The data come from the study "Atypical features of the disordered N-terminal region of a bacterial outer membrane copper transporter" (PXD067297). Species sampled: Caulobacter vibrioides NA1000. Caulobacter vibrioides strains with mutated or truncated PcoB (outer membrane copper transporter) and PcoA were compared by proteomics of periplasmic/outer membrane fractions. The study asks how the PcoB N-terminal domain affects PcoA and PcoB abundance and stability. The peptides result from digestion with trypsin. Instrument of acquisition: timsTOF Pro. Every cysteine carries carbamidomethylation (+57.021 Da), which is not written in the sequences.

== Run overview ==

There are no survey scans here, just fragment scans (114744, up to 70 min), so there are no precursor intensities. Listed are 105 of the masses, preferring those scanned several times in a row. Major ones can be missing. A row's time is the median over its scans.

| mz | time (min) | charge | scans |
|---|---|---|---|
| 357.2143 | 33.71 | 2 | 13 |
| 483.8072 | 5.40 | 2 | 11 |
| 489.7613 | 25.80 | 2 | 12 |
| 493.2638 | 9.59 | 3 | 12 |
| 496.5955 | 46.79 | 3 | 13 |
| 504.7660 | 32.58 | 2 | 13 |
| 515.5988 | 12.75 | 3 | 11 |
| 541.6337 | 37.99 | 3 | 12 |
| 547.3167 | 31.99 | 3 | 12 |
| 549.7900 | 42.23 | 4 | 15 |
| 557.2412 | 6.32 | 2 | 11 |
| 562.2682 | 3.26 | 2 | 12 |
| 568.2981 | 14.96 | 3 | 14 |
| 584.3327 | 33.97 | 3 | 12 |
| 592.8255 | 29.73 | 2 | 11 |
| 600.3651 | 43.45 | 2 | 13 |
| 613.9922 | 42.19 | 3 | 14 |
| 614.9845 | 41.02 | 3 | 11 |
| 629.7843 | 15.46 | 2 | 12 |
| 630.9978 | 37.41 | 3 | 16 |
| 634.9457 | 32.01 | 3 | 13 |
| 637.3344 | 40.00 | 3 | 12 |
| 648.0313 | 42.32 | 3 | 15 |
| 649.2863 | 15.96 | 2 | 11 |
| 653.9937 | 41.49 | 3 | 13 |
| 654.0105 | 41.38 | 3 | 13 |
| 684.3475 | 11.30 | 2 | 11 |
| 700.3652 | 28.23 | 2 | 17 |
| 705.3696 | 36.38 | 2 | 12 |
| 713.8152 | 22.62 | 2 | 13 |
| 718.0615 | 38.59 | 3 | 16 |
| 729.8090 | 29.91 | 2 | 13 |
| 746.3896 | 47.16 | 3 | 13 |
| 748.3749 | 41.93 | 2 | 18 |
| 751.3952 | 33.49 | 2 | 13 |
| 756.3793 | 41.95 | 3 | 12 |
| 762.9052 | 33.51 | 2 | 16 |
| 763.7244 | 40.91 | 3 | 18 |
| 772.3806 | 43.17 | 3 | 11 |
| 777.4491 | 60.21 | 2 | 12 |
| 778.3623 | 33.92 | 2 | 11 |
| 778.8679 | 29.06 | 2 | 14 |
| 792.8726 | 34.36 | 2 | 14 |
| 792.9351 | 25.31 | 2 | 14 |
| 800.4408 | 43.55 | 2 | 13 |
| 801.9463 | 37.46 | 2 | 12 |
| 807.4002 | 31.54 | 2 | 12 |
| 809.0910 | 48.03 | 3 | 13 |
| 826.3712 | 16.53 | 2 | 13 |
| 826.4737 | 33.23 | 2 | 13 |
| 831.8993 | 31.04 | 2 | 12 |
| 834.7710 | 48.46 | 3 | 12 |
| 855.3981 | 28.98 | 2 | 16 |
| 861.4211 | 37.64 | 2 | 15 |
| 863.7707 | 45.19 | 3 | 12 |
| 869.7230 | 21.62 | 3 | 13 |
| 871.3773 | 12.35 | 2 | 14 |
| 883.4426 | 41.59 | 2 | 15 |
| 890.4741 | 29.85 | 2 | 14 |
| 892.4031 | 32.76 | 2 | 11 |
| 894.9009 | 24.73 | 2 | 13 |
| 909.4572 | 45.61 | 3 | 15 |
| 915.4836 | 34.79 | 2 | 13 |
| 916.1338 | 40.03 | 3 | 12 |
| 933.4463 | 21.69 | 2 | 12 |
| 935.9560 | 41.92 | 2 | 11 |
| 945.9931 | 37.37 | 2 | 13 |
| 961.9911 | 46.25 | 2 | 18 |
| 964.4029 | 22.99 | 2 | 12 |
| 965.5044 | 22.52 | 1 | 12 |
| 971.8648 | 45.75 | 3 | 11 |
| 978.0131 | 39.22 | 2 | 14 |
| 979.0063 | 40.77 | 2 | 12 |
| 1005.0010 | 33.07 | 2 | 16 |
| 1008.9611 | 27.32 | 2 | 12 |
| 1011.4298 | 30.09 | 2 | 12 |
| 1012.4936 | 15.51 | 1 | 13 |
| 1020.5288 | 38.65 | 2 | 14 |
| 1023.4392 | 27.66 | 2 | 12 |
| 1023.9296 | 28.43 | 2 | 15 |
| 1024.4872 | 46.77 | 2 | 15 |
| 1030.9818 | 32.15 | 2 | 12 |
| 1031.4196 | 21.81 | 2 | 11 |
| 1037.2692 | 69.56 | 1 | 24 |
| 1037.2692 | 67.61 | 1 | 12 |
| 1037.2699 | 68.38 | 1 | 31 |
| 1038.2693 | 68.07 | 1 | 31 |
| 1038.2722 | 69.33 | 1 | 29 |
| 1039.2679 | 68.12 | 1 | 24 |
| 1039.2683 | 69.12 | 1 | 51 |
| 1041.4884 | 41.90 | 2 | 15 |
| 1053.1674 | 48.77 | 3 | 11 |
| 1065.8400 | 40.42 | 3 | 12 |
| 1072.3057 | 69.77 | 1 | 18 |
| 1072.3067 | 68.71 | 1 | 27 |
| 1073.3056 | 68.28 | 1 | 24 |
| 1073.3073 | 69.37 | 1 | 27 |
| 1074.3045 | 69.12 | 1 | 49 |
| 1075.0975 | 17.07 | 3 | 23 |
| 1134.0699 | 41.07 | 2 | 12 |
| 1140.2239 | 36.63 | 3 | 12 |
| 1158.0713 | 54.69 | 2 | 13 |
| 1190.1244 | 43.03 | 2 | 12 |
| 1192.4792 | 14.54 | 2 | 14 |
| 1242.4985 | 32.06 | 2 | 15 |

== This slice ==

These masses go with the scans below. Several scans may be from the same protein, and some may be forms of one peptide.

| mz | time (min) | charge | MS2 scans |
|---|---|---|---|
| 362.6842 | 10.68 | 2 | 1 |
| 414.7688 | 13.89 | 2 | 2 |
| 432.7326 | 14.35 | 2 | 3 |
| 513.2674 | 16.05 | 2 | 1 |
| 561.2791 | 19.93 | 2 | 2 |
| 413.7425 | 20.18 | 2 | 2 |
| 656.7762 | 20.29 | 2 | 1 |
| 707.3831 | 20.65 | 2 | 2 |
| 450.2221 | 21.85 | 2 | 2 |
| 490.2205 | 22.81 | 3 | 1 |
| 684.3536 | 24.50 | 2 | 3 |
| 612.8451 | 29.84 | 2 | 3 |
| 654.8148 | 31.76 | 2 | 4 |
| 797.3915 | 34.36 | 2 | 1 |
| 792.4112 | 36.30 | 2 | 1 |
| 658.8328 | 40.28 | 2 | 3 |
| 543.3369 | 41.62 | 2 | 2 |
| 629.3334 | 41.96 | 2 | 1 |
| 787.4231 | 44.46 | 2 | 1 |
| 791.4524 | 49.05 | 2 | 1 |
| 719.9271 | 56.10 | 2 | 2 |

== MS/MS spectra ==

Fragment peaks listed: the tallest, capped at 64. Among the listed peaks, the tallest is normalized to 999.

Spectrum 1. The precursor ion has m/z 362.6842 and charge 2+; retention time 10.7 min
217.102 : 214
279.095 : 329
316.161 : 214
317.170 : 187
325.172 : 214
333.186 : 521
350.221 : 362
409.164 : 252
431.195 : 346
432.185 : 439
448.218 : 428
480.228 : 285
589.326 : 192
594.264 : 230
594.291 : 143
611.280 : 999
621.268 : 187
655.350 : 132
Fragment assignments: none
Ranking: none found

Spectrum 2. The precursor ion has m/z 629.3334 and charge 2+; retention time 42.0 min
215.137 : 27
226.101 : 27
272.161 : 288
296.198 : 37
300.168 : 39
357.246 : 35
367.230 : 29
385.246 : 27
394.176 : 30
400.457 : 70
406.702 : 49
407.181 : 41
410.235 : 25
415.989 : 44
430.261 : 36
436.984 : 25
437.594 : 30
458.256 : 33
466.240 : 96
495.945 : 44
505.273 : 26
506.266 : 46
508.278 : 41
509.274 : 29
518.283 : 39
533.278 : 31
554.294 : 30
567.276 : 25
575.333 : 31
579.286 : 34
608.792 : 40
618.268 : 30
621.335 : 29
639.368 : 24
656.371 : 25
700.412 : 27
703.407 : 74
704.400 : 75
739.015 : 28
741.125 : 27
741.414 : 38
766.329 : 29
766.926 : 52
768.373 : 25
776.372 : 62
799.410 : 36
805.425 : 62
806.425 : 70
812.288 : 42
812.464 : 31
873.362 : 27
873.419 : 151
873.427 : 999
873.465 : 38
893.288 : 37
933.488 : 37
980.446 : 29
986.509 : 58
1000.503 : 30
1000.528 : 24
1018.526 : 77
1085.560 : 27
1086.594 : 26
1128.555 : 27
Fragment assignments:
y8	873.419
y9	986.509
b3	272.161
b4	385.246
Ranking: {"TAVLFGAAQDHK": 0.90}
Protein: Phosphoribosylamine--glycine ligase (purD, Q9ABD2)

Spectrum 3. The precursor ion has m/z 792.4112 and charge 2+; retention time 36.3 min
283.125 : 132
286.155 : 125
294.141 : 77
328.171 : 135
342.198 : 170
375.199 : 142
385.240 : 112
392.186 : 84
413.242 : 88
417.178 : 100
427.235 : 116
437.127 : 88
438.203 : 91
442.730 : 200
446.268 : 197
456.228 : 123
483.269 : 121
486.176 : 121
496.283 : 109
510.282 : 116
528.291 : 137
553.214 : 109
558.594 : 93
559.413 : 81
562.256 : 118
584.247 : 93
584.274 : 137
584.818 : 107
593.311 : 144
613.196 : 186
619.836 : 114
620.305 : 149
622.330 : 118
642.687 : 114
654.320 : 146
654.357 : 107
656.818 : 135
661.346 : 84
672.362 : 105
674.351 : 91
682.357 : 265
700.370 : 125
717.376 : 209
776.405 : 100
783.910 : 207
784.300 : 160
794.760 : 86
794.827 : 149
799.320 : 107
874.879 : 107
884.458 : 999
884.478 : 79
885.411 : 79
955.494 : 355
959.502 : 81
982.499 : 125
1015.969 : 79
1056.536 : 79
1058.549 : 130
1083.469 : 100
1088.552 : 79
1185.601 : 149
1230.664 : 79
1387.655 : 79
Fragment assignments:
y10	884.458
y10^2	442.730
y11	955.494
y12	1056.536
b3	342.198
b4	528.291
b6	700.370
b10	982.499
b6-H2O	682.357
precursor-NH3^2	783.910
Ranking: {"ELVWTAPAGGAAVEGR": 0.90}
Protein: AraC-family transcriptional regulator (CCNA_02486, A0A0H3CAM3)

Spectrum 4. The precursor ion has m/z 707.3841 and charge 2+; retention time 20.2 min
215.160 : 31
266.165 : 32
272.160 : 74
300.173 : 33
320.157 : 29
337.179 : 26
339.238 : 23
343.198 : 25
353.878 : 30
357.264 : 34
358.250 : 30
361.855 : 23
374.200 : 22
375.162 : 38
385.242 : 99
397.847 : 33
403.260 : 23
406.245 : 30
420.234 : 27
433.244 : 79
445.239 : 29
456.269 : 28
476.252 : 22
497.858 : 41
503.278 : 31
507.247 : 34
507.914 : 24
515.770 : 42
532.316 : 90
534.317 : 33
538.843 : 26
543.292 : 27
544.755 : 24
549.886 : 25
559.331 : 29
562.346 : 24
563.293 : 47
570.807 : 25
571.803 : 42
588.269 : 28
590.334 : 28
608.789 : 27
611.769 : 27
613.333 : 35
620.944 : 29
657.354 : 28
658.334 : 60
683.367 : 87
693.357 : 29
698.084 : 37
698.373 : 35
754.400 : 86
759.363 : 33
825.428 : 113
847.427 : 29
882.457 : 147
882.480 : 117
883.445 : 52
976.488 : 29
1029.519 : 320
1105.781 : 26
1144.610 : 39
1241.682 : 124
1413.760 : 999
Relative to scan 2, this peptide measures about 156.10 Da heavier. Recurring here: that scan's b3 and b4. Shifted by that mass: scan 2's y8 to 1029.519 (y9 here).
Fragment assignments:
y5	683.367
y6	754.400
y7	825.428
y8	882.457
y9	1029.519
y10^2	571.803
y11	1241.682
b3	272.160
b4	385.242
b5	532.316
y10-NH3^2	563.293
precursor-H2O^2	698.373
precursor	1413.760
Ranking: {"TAVLFGAAQDHKR": 0.99}
Protein: Phosphoribosylamine--glycine ligase (purD, Q9ABD2)

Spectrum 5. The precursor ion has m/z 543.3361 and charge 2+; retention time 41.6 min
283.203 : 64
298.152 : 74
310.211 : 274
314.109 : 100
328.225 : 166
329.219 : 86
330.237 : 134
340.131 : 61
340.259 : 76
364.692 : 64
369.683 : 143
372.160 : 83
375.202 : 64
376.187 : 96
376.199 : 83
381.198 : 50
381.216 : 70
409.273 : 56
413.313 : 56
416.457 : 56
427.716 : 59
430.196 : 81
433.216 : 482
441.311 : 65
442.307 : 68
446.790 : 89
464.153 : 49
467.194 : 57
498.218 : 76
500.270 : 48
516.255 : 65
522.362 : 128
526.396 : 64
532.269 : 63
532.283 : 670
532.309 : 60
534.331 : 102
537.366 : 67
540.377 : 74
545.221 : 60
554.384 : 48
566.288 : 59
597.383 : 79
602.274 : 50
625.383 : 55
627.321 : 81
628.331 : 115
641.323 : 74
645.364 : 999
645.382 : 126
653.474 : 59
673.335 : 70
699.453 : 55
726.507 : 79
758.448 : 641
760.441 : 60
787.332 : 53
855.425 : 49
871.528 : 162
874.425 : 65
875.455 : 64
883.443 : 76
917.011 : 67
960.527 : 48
Fragment assignments:
y4	376.199
y5	433.216
y6	532.283
y7	645.364
y8	758.448
y9	871.528
b3	328.225
b4	441.311
b5	554.384
y7-NH3	628.331
b3-H2O	310.211
a4	413.313
a5	526.396
precursor-H2O^2	534.331
int. ILL	340.259
Ranking: {"LTILLVGSGGR": 0.99}
Protein: Phosphoribosylamine--glycine ligase (purD, Q9ABD2)

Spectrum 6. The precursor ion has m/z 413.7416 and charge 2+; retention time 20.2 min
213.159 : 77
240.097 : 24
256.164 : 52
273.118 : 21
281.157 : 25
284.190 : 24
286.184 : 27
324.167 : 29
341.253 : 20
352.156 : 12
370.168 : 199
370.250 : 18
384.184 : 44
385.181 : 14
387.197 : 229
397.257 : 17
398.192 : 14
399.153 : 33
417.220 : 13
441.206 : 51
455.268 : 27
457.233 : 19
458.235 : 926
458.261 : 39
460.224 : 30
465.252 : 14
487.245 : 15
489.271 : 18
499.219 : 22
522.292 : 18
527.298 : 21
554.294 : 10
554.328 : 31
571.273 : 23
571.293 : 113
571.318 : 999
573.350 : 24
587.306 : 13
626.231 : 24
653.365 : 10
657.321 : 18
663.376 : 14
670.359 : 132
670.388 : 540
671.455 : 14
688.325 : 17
Fragment assignments:
y3	387.197
y4	458.235
y5	571.318
y6	670.388
b3	256.164
y2-NH3	273.118
y3-NH3	370.168
y4-NH3	441.206
y5-NH3	554.294
y6-NH3	653.365
int. VI	213.159
Ranking: {"GVVIAPDR": 0.99}
Protein: Phosphoribosylamine--glycine ligase (purD, Q9ABD2)

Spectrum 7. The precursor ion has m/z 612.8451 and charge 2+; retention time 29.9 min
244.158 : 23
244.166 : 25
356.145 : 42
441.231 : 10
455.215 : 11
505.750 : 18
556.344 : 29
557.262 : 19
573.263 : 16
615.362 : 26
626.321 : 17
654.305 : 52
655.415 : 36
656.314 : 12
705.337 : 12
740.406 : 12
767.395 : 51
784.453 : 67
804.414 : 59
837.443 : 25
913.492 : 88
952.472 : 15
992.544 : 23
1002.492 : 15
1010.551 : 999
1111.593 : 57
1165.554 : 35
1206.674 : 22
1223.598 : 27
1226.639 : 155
Fragment assignments:
y2	244.166
y5	556.344
y6	655.415
y7	784.453
y8	913.492
y9	1010.551
y10	1111.593
b4	441.231
y9-H2O	992.544
int. PEE	356.145
int. PEEV	455.215
int. PEEVQA	654.305
Ranking: {"LTPEEVQALPK": 0.99}
Protein: Uncharacterized protein (CCNA_00263, A0A0H3C6D7)

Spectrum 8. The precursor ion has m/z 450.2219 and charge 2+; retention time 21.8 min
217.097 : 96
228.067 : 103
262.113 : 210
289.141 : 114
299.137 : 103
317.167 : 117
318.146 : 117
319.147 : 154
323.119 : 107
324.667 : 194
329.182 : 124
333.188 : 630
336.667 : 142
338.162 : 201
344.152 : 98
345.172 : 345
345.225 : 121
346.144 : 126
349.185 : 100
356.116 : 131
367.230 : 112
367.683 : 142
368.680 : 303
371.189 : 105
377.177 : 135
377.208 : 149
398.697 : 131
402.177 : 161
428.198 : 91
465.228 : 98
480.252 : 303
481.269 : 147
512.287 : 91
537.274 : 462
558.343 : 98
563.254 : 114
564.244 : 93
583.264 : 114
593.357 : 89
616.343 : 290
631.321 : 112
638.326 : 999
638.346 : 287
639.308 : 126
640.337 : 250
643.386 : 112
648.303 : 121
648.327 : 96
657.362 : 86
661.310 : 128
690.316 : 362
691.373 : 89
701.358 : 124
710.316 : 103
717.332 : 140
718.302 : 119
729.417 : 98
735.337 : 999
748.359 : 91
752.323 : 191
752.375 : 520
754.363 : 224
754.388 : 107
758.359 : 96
Fragment assignments:
y3	333.188
y4	480.252
y5	537.274
y6	638.326
y7	752.375
b2	262.113
y7-NH3	735.337
y7-H2O^2	367.683
b3-NH3	346.144
b4-H2O	402.177
Ranking: {"FNTGFASR": 0.99}
Protein: TIGR02301 family protein (CCNA_03486, A0A0H3CF25)

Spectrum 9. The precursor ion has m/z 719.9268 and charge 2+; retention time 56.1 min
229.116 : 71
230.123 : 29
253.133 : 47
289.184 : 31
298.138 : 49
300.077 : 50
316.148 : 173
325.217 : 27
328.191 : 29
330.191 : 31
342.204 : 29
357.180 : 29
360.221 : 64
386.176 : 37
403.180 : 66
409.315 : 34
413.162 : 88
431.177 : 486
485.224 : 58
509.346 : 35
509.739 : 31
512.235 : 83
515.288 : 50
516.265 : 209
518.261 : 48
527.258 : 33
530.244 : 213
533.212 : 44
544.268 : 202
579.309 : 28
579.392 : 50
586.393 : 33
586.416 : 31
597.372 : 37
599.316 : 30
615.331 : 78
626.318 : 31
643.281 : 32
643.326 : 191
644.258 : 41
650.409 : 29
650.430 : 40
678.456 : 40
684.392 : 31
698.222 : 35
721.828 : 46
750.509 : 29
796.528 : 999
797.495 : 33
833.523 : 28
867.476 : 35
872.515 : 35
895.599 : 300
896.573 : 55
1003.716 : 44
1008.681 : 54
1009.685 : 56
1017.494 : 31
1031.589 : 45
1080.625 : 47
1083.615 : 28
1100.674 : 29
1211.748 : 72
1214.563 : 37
Fragment assignments:
y3	289.184
y4	360.221
y6	586.393
y8	796.528
y9	895.599
y10	1008.681
b2	229.116
b3	316.148
b4	431.177
b5	544.268
b6	643.326
y12-NH3^2	597.372
b3-H2O	298.138
b4-H2O	413.162
a4	403.180
a5	516.265
a6	615.331
y10 isotope	1009.685
Ranking: {"LDSDIVPILLAAAK": 0.99}
Protein: Phosphoribosylamine--glycine ligase (purD, Q9ABD2)

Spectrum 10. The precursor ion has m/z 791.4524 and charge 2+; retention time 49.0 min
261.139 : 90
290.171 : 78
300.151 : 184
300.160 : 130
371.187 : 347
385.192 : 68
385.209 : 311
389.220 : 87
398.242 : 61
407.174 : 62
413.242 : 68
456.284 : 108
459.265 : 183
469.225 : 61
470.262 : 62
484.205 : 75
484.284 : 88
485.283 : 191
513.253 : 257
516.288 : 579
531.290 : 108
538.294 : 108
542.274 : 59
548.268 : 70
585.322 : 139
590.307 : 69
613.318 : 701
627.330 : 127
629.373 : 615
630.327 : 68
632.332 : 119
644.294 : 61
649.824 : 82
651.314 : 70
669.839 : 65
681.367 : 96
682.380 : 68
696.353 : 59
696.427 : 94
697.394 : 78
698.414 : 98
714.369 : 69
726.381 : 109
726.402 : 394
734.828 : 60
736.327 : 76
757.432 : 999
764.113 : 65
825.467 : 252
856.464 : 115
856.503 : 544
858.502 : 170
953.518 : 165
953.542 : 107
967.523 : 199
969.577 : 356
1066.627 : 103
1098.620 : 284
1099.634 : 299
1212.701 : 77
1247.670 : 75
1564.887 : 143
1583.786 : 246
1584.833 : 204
Fragment assignments:
y5	459.265
y6	516.288
y7	629.373
y8	757.432
y9	856.503
y10	969.577
y11	1098.620
b3	300.160
b4	371.187
b5	484.284
b6	613.318
b7	726.402
b8	825.467
b9	953.542
b10	1066.627
y14-H2O^2	697.394
a5	456.284
a6	585.322
int. AEAL	385.209
int. VQLG	398.242
int. ELVQ	470.262
Ranking: {"VAEALELVQLGGLGGR": 0.99}
Protein: Spermidine/putrescine import ATP-binding protein PotA (potA, A0A0H3CCT0)

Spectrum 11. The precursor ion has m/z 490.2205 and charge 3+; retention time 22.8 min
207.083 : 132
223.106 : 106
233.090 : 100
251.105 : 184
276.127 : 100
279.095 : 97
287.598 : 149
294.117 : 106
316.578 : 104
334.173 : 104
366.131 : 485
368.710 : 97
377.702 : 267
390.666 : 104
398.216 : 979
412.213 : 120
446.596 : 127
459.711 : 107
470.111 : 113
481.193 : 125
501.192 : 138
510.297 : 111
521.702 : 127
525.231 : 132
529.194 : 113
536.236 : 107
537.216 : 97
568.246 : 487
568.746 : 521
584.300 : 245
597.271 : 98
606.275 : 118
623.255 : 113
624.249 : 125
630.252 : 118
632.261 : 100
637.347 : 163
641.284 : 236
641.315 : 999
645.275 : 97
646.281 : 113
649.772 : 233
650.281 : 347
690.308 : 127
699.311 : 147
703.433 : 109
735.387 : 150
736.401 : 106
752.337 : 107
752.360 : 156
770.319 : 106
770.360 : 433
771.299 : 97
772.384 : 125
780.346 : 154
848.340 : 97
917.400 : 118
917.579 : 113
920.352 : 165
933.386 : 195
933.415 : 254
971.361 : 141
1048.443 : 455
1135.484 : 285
Fragment assignments:
y8	933.415
b4	536.236
b9^2	568.746
Ranking: {"RSEYPICDDASR": 0.60, "something unlisted": 0.40}
Protein: TIGR02301 family protein (CCNA_03486, A0A0H3CF25), if the peptide is right

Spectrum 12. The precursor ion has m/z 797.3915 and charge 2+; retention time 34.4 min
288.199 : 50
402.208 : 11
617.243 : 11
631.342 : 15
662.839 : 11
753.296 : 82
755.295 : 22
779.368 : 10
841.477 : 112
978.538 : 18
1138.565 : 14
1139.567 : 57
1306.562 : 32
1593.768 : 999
Fragment assignments:
y2	288.199
y5	631.342
y7	841.477
y8	978.538
y9	1138.565
y11^2	662.839
b7	753.296
b12	1306.562
precursor	1593.768
Ranking: {"GPDSVCHPLDLDLR": 0.90}
Protein: Uncharacterized protein (CCNA_00263, A0A0H3C6D7)

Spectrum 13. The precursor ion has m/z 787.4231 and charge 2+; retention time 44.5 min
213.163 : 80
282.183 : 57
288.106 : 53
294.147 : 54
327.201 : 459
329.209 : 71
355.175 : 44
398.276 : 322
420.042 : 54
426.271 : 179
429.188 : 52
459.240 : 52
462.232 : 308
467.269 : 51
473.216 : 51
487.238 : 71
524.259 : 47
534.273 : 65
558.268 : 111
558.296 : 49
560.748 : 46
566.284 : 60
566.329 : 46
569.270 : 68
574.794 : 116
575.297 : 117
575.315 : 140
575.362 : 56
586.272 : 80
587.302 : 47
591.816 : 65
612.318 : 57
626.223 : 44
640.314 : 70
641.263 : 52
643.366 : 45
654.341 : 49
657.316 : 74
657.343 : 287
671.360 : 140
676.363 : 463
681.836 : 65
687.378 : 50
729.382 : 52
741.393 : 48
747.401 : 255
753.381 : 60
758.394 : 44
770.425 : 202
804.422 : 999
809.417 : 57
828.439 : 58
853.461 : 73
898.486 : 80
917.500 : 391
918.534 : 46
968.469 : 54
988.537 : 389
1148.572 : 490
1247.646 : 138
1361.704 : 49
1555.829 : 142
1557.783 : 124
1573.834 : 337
Fragment assignments:
y4	462.232
y5	575.315
y6	676.363
y7	747.401
y8	804.422
y9	917.500
y10	988.537
y11	1148.572
y11^2	574.794
y12	1247.646
y13	1361.704
b2	213.163
b3	327.201
b4	426.271
b6	657.343
b7	770.425
b9	898.486
y5-NH3	558.296
y7-H2O	729.382
y11-NH3^2	566.284
b5-NH3	569.270
b6-NH3	640.314
a4	398.276
precursor	1573.834
int. LNVC	487.238
y11^2 isotope	575.297
Ranking: {"VLNVCALGATLSEAR": 0.99}
Protein: Phosphoribosylamine--glycine ligase (purD, Q9ABD2)

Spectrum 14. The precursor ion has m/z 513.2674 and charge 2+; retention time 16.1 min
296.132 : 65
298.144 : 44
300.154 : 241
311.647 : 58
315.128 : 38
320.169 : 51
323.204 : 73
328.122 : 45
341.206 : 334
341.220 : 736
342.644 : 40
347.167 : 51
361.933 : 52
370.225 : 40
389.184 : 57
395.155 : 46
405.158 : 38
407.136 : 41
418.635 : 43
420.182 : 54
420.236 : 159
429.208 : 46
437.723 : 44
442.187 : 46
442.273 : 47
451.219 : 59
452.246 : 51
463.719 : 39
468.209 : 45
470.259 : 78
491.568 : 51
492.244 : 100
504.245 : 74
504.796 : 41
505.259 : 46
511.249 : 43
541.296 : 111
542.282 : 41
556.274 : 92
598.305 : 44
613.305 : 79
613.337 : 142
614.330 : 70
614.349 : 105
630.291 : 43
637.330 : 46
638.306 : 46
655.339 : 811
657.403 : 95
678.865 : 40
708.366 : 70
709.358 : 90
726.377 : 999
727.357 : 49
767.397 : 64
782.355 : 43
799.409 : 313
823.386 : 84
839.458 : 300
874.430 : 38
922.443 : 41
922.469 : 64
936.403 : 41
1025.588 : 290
Fragment assignments:
y3	341.220
y4	470.259
y5	541.296
y6	655.339
y7	726.377
y8	839.458
y8^2	420.236
b3	300.154
b6	556.274
b8	782.355
y4-H2O	452.246
y6-H2O	637.330
y6-NH3	638.306
y7-H2O	708.366
y7-NH3	709.358
b5-NH3	468.209
int. NAE	315.128
Ranking: {"GELANAEPPK": 0.99}
Protein: Phosphoribosylamine--glycine ligase (purD, Q9ABD2)

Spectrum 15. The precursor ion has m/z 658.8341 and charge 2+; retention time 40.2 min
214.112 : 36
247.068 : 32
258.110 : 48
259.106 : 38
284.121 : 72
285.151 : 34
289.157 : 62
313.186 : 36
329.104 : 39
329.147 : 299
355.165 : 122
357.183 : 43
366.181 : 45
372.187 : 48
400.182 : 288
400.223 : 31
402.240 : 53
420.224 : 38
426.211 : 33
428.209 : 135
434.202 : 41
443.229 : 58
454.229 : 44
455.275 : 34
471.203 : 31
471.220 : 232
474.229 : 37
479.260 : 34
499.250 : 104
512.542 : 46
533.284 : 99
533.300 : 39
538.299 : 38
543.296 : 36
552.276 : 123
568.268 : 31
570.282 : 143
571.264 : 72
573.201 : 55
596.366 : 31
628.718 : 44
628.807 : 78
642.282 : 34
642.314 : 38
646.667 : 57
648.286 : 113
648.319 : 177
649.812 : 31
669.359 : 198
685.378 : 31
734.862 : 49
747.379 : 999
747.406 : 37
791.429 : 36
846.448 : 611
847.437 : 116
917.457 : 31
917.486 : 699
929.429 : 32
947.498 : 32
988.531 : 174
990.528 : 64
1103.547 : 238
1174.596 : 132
Fragment assignments:
y3	289.157
y4	402.240
y5	533.284
y6	648.319
y7	747.379
y8	846.448
y9	917.486
y10	988.531
y11	1103.547
y11^2	552.276
y12	1174.596
b4	329.147
b5	400.182
b6	471.220
b7	570.282
b8	669.359
a5	372.187
int. AAD	258.110
Ranking: {"AAADAAVVDMLGGR": 0.99}
Protein: Phosphoribosylamine--glycine ligase (purD, Q9ABD2)

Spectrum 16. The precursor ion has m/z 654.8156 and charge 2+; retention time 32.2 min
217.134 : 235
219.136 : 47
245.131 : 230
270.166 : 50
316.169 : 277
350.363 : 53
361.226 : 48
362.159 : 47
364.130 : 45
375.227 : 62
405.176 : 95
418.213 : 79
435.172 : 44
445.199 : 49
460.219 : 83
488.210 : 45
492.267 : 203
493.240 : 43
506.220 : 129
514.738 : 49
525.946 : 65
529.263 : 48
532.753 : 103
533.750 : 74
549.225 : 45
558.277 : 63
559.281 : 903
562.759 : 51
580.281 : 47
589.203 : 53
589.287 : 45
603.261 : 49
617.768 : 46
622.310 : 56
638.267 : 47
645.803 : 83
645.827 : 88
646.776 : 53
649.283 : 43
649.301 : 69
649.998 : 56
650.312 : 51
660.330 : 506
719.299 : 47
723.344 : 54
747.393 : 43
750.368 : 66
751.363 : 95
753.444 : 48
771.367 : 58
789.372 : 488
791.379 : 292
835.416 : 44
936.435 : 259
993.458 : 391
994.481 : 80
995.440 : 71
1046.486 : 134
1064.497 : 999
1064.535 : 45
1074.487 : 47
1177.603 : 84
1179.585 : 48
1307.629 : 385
Fragment assignments:
y5	559.281
y6	660.330
y7	789.372
y8	936.435
y9	993.458
y10	1064.497
y10^2	532.753
y11^2	589.287
b2	245.131
b3	316.169
b6	649.301
y4-NH3	445.199
y7-H2O	771.367
y10-H2O	1046.486
y11-H2O^2	580.281
a2	217.134
precursor-H2O^2	645.803
int. AGFE	405.176
Ranking: {"MLAGFETPTEGR": 0.99}
Protein: Spermidine/putrescine import ATP-binding protein PotA (potA, A0A0H3CCT0)

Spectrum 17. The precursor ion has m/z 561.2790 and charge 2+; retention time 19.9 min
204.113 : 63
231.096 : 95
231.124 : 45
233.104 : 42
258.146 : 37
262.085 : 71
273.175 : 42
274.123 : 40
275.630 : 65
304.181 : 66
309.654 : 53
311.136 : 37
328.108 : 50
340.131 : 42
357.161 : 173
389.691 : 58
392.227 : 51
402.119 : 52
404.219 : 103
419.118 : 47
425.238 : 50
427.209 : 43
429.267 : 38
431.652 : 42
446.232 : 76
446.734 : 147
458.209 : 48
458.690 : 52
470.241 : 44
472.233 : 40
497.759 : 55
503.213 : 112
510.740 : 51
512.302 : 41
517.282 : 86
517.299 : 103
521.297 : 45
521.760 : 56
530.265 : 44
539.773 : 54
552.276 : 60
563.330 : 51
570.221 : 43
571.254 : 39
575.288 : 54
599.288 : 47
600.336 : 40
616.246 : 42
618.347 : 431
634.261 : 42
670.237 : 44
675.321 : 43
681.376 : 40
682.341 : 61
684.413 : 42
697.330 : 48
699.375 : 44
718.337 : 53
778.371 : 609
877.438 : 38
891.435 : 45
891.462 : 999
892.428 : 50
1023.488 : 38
Fragment assignments:
y3	404.219
y4	517.299
y5	618.347
y6	778.371
y6^2	389.691
y7	891.462
y7^2	446.232
b2	231.096
b6	718.337
y2-H2O	258.146
y5-H2O	600.336
precursor-H2O^2	552.276
int. CT	262.085
int. LC	274.123
Ranking: {"TELCTLQEK": 0.99}
Protein: Spermidine/putrescine import ATP-binding protein PotA (potA, A0A0H3CCT0)

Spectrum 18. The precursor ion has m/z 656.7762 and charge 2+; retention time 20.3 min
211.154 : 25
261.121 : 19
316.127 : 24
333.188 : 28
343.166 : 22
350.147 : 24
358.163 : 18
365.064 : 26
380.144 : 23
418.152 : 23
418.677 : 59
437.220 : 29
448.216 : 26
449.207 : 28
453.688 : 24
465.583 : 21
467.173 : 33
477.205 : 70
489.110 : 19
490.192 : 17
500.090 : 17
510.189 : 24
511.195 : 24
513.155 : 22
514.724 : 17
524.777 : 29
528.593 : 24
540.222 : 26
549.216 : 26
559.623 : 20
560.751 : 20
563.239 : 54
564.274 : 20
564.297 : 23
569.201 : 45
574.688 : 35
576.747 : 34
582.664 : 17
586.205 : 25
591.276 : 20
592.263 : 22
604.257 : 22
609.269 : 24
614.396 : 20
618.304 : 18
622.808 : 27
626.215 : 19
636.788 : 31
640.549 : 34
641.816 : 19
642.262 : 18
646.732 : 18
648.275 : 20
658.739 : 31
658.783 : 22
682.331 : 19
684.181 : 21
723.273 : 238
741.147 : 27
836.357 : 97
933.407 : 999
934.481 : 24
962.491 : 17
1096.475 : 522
Fragment assignments:
y3	333.188
y4	448.216
y5	563.239
y6	723.273
y7	836.357
y7^2	418.677
y8	933.407
y9	1096.475
b3	380.144
b4	477.205
y9-NH3^2	540.222
y10-H2O^2	604.257
Ranking: {"SEYPICDDASR": 0.99}
Protein: TIGR02301 family protein (CCNA_03486, A0A0H3CF25)

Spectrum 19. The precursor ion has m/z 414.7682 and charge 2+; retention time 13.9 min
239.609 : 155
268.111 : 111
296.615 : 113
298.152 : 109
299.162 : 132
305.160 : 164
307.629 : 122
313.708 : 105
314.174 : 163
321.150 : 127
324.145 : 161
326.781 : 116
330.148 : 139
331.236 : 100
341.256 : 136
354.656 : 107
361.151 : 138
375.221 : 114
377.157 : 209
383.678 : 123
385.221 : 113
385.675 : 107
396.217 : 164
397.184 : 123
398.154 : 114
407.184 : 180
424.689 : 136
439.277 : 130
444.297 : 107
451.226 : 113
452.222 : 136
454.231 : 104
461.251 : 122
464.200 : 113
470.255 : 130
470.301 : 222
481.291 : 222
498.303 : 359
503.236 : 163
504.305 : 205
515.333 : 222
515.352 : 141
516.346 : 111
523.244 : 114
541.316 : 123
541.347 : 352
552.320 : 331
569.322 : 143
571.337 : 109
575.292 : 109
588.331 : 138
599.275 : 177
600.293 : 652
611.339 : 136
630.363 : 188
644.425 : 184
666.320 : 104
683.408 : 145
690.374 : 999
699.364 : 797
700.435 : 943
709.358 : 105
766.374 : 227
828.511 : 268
Fragment assignments:
y3	331.236
y5	515.352
y7	700.435
b4	385.221
b5	498.303
y7-NH3	683.408
b6-NH3	552.320
Ranking: {"KGQALALK": 0.90}
Protein: TIGR02301 family protein (CCNA_03486, A0A0H3CF25)

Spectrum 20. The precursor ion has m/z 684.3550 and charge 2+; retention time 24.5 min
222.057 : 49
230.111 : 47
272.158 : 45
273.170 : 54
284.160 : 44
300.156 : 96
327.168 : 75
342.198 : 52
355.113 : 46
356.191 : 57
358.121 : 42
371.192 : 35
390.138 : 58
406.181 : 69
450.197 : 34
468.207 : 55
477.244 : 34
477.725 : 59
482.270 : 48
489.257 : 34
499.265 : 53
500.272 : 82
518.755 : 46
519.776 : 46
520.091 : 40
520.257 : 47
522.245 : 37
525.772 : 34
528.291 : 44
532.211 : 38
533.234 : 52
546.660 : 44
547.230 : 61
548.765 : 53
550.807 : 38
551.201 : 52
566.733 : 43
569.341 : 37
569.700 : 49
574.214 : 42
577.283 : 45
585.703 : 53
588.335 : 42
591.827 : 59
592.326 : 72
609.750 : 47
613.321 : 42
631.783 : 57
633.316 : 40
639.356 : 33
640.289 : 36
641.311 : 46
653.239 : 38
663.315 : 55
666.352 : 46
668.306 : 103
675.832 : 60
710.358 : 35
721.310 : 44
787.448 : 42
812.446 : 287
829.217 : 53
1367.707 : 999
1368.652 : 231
Fragment assignments:
y6	812.446
y8^2	499.265
b3	300.156
b4	371.192
y9-H2O^2	525.772
b5-NH3	468.207
a3	272.158
precursor-NH3^2	675.832
precursor	1367.707
Ranking: {"GELANAEPPKWR": 0.90}
Protein: Phosphoribosylamine--glycine ligase (purD, Q9ABD2)

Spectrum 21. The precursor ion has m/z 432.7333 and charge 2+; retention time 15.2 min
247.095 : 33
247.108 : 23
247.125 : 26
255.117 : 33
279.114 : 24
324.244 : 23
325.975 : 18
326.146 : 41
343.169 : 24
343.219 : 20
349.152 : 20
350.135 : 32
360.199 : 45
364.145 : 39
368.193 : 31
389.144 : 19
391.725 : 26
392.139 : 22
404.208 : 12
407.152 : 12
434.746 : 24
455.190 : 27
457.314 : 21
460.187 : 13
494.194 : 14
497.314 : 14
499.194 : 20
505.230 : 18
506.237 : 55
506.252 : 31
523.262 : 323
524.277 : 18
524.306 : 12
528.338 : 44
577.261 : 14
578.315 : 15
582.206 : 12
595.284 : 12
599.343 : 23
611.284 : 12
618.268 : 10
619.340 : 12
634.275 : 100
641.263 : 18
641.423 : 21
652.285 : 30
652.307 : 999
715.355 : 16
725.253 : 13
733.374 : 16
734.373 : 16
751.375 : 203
Fragment assignments:
y3	360.199
y4	523.262
y5	652.307
y6	751.375
y3-NH3	343.169
y4-NH3	506.237
y6-H2O	733.374
int. YNA	349.152
Ranking: {"LVEYNAR": 0.99}
Protein: Phosphoribosylamine--glycine ligase (purD, Q9ABD2)

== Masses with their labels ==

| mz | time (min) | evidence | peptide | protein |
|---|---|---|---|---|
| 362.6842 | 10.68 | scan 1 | no label | - |
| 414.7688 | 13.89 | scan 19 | KGQALALK | TIGR02301 family protein (A0A0H3CF25) |
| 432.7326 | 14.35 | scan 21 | LVEYNAR | purD |
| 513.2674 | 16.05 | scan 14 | GELANAEPPK | purD |
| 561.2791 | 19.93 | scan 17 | TELCTLQEK | potA |
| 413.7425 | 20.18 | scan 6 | GVVIAPDR | purD |
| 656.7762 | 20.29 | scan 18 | SEYPICDDASR | TIGR02301 family protein (A0A0H3CF25) |
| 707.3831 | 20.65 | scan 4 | TAVLFGAAQDHKR | purD |
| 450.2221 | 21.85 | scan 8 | FNTGFASR | TIGR02301 family protein (A0A0H3CF25) |
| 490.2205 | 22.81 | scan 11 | RSEYPICDDASR (uncertain) | TIGR02301 family protein (A0A0H3CF25), if the peptide is right |
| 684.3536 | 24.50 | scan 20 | GELANAEPPKWR | purD |
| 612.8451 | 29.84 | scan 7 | LTPEEVQALPK | Uncharacterized protein (A0A0H3C6D7) |
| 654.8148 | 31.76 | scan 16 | MLAGFETPTEGR | potA |
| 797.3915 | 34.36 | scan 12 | GPDSVCHPLDLDLR | Uncharacterized protein (A0A0H3C6D7) |
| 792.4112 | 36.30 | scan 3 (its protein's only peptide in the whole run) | ELVWTAPAGGAAVEGR | AraC-family transcriptional regulator (A0A0H3CAM3) (rests on one peptide) |
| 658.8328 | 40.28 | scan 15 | AAADAAVVDMLGGR | purD |
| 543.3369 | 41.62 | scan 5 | LTILLVGSGGR | purD |
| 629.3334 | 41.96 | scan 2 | TAVLFGAAQDHK | purD |
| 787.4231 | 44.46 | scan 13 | VLNVCALGATLSEAR | purD |
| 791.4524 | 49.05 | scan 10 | VAEALELVQLGGLGGR | potA |
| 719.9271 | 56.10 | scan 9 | LDSDIVPILLAAAK | purD |

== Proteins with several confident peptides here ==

- Scans 2, 4, 5, 6, 9, 13, 14, 15, 20 and 21: 10 peptides of Phosphoribosylamine--glycine ligase (purD, Q9ABD2). These scans cover residues 4-14, 155-176, 205-217, 283-289, 302-327 and 384-398 of its 427 residues.
- Scans 7 and 12: 2 peptides of Uncharacterized protein (CCNA_00263, A0A0H3C6D7). These scans cover residues 94-107 and 126-136 of its 140 residues.
- Scans 8, 18 and 19: 3 peptides of TIGR02301 family protein (CCNA_03486, A0A0H3CF25). These scans cover residues 82-89, 91-101 and 110-117 of its 142 residues. Scan 11 may belong here too.
- Scans 10, 16 and 17: 3 peptides of Spermidine/putrescine import ATP-binding protein PotA (potA, A0A0H3CCT0). These scans cover residues 59-70, 125-140 and 185-193 of its 381 residues.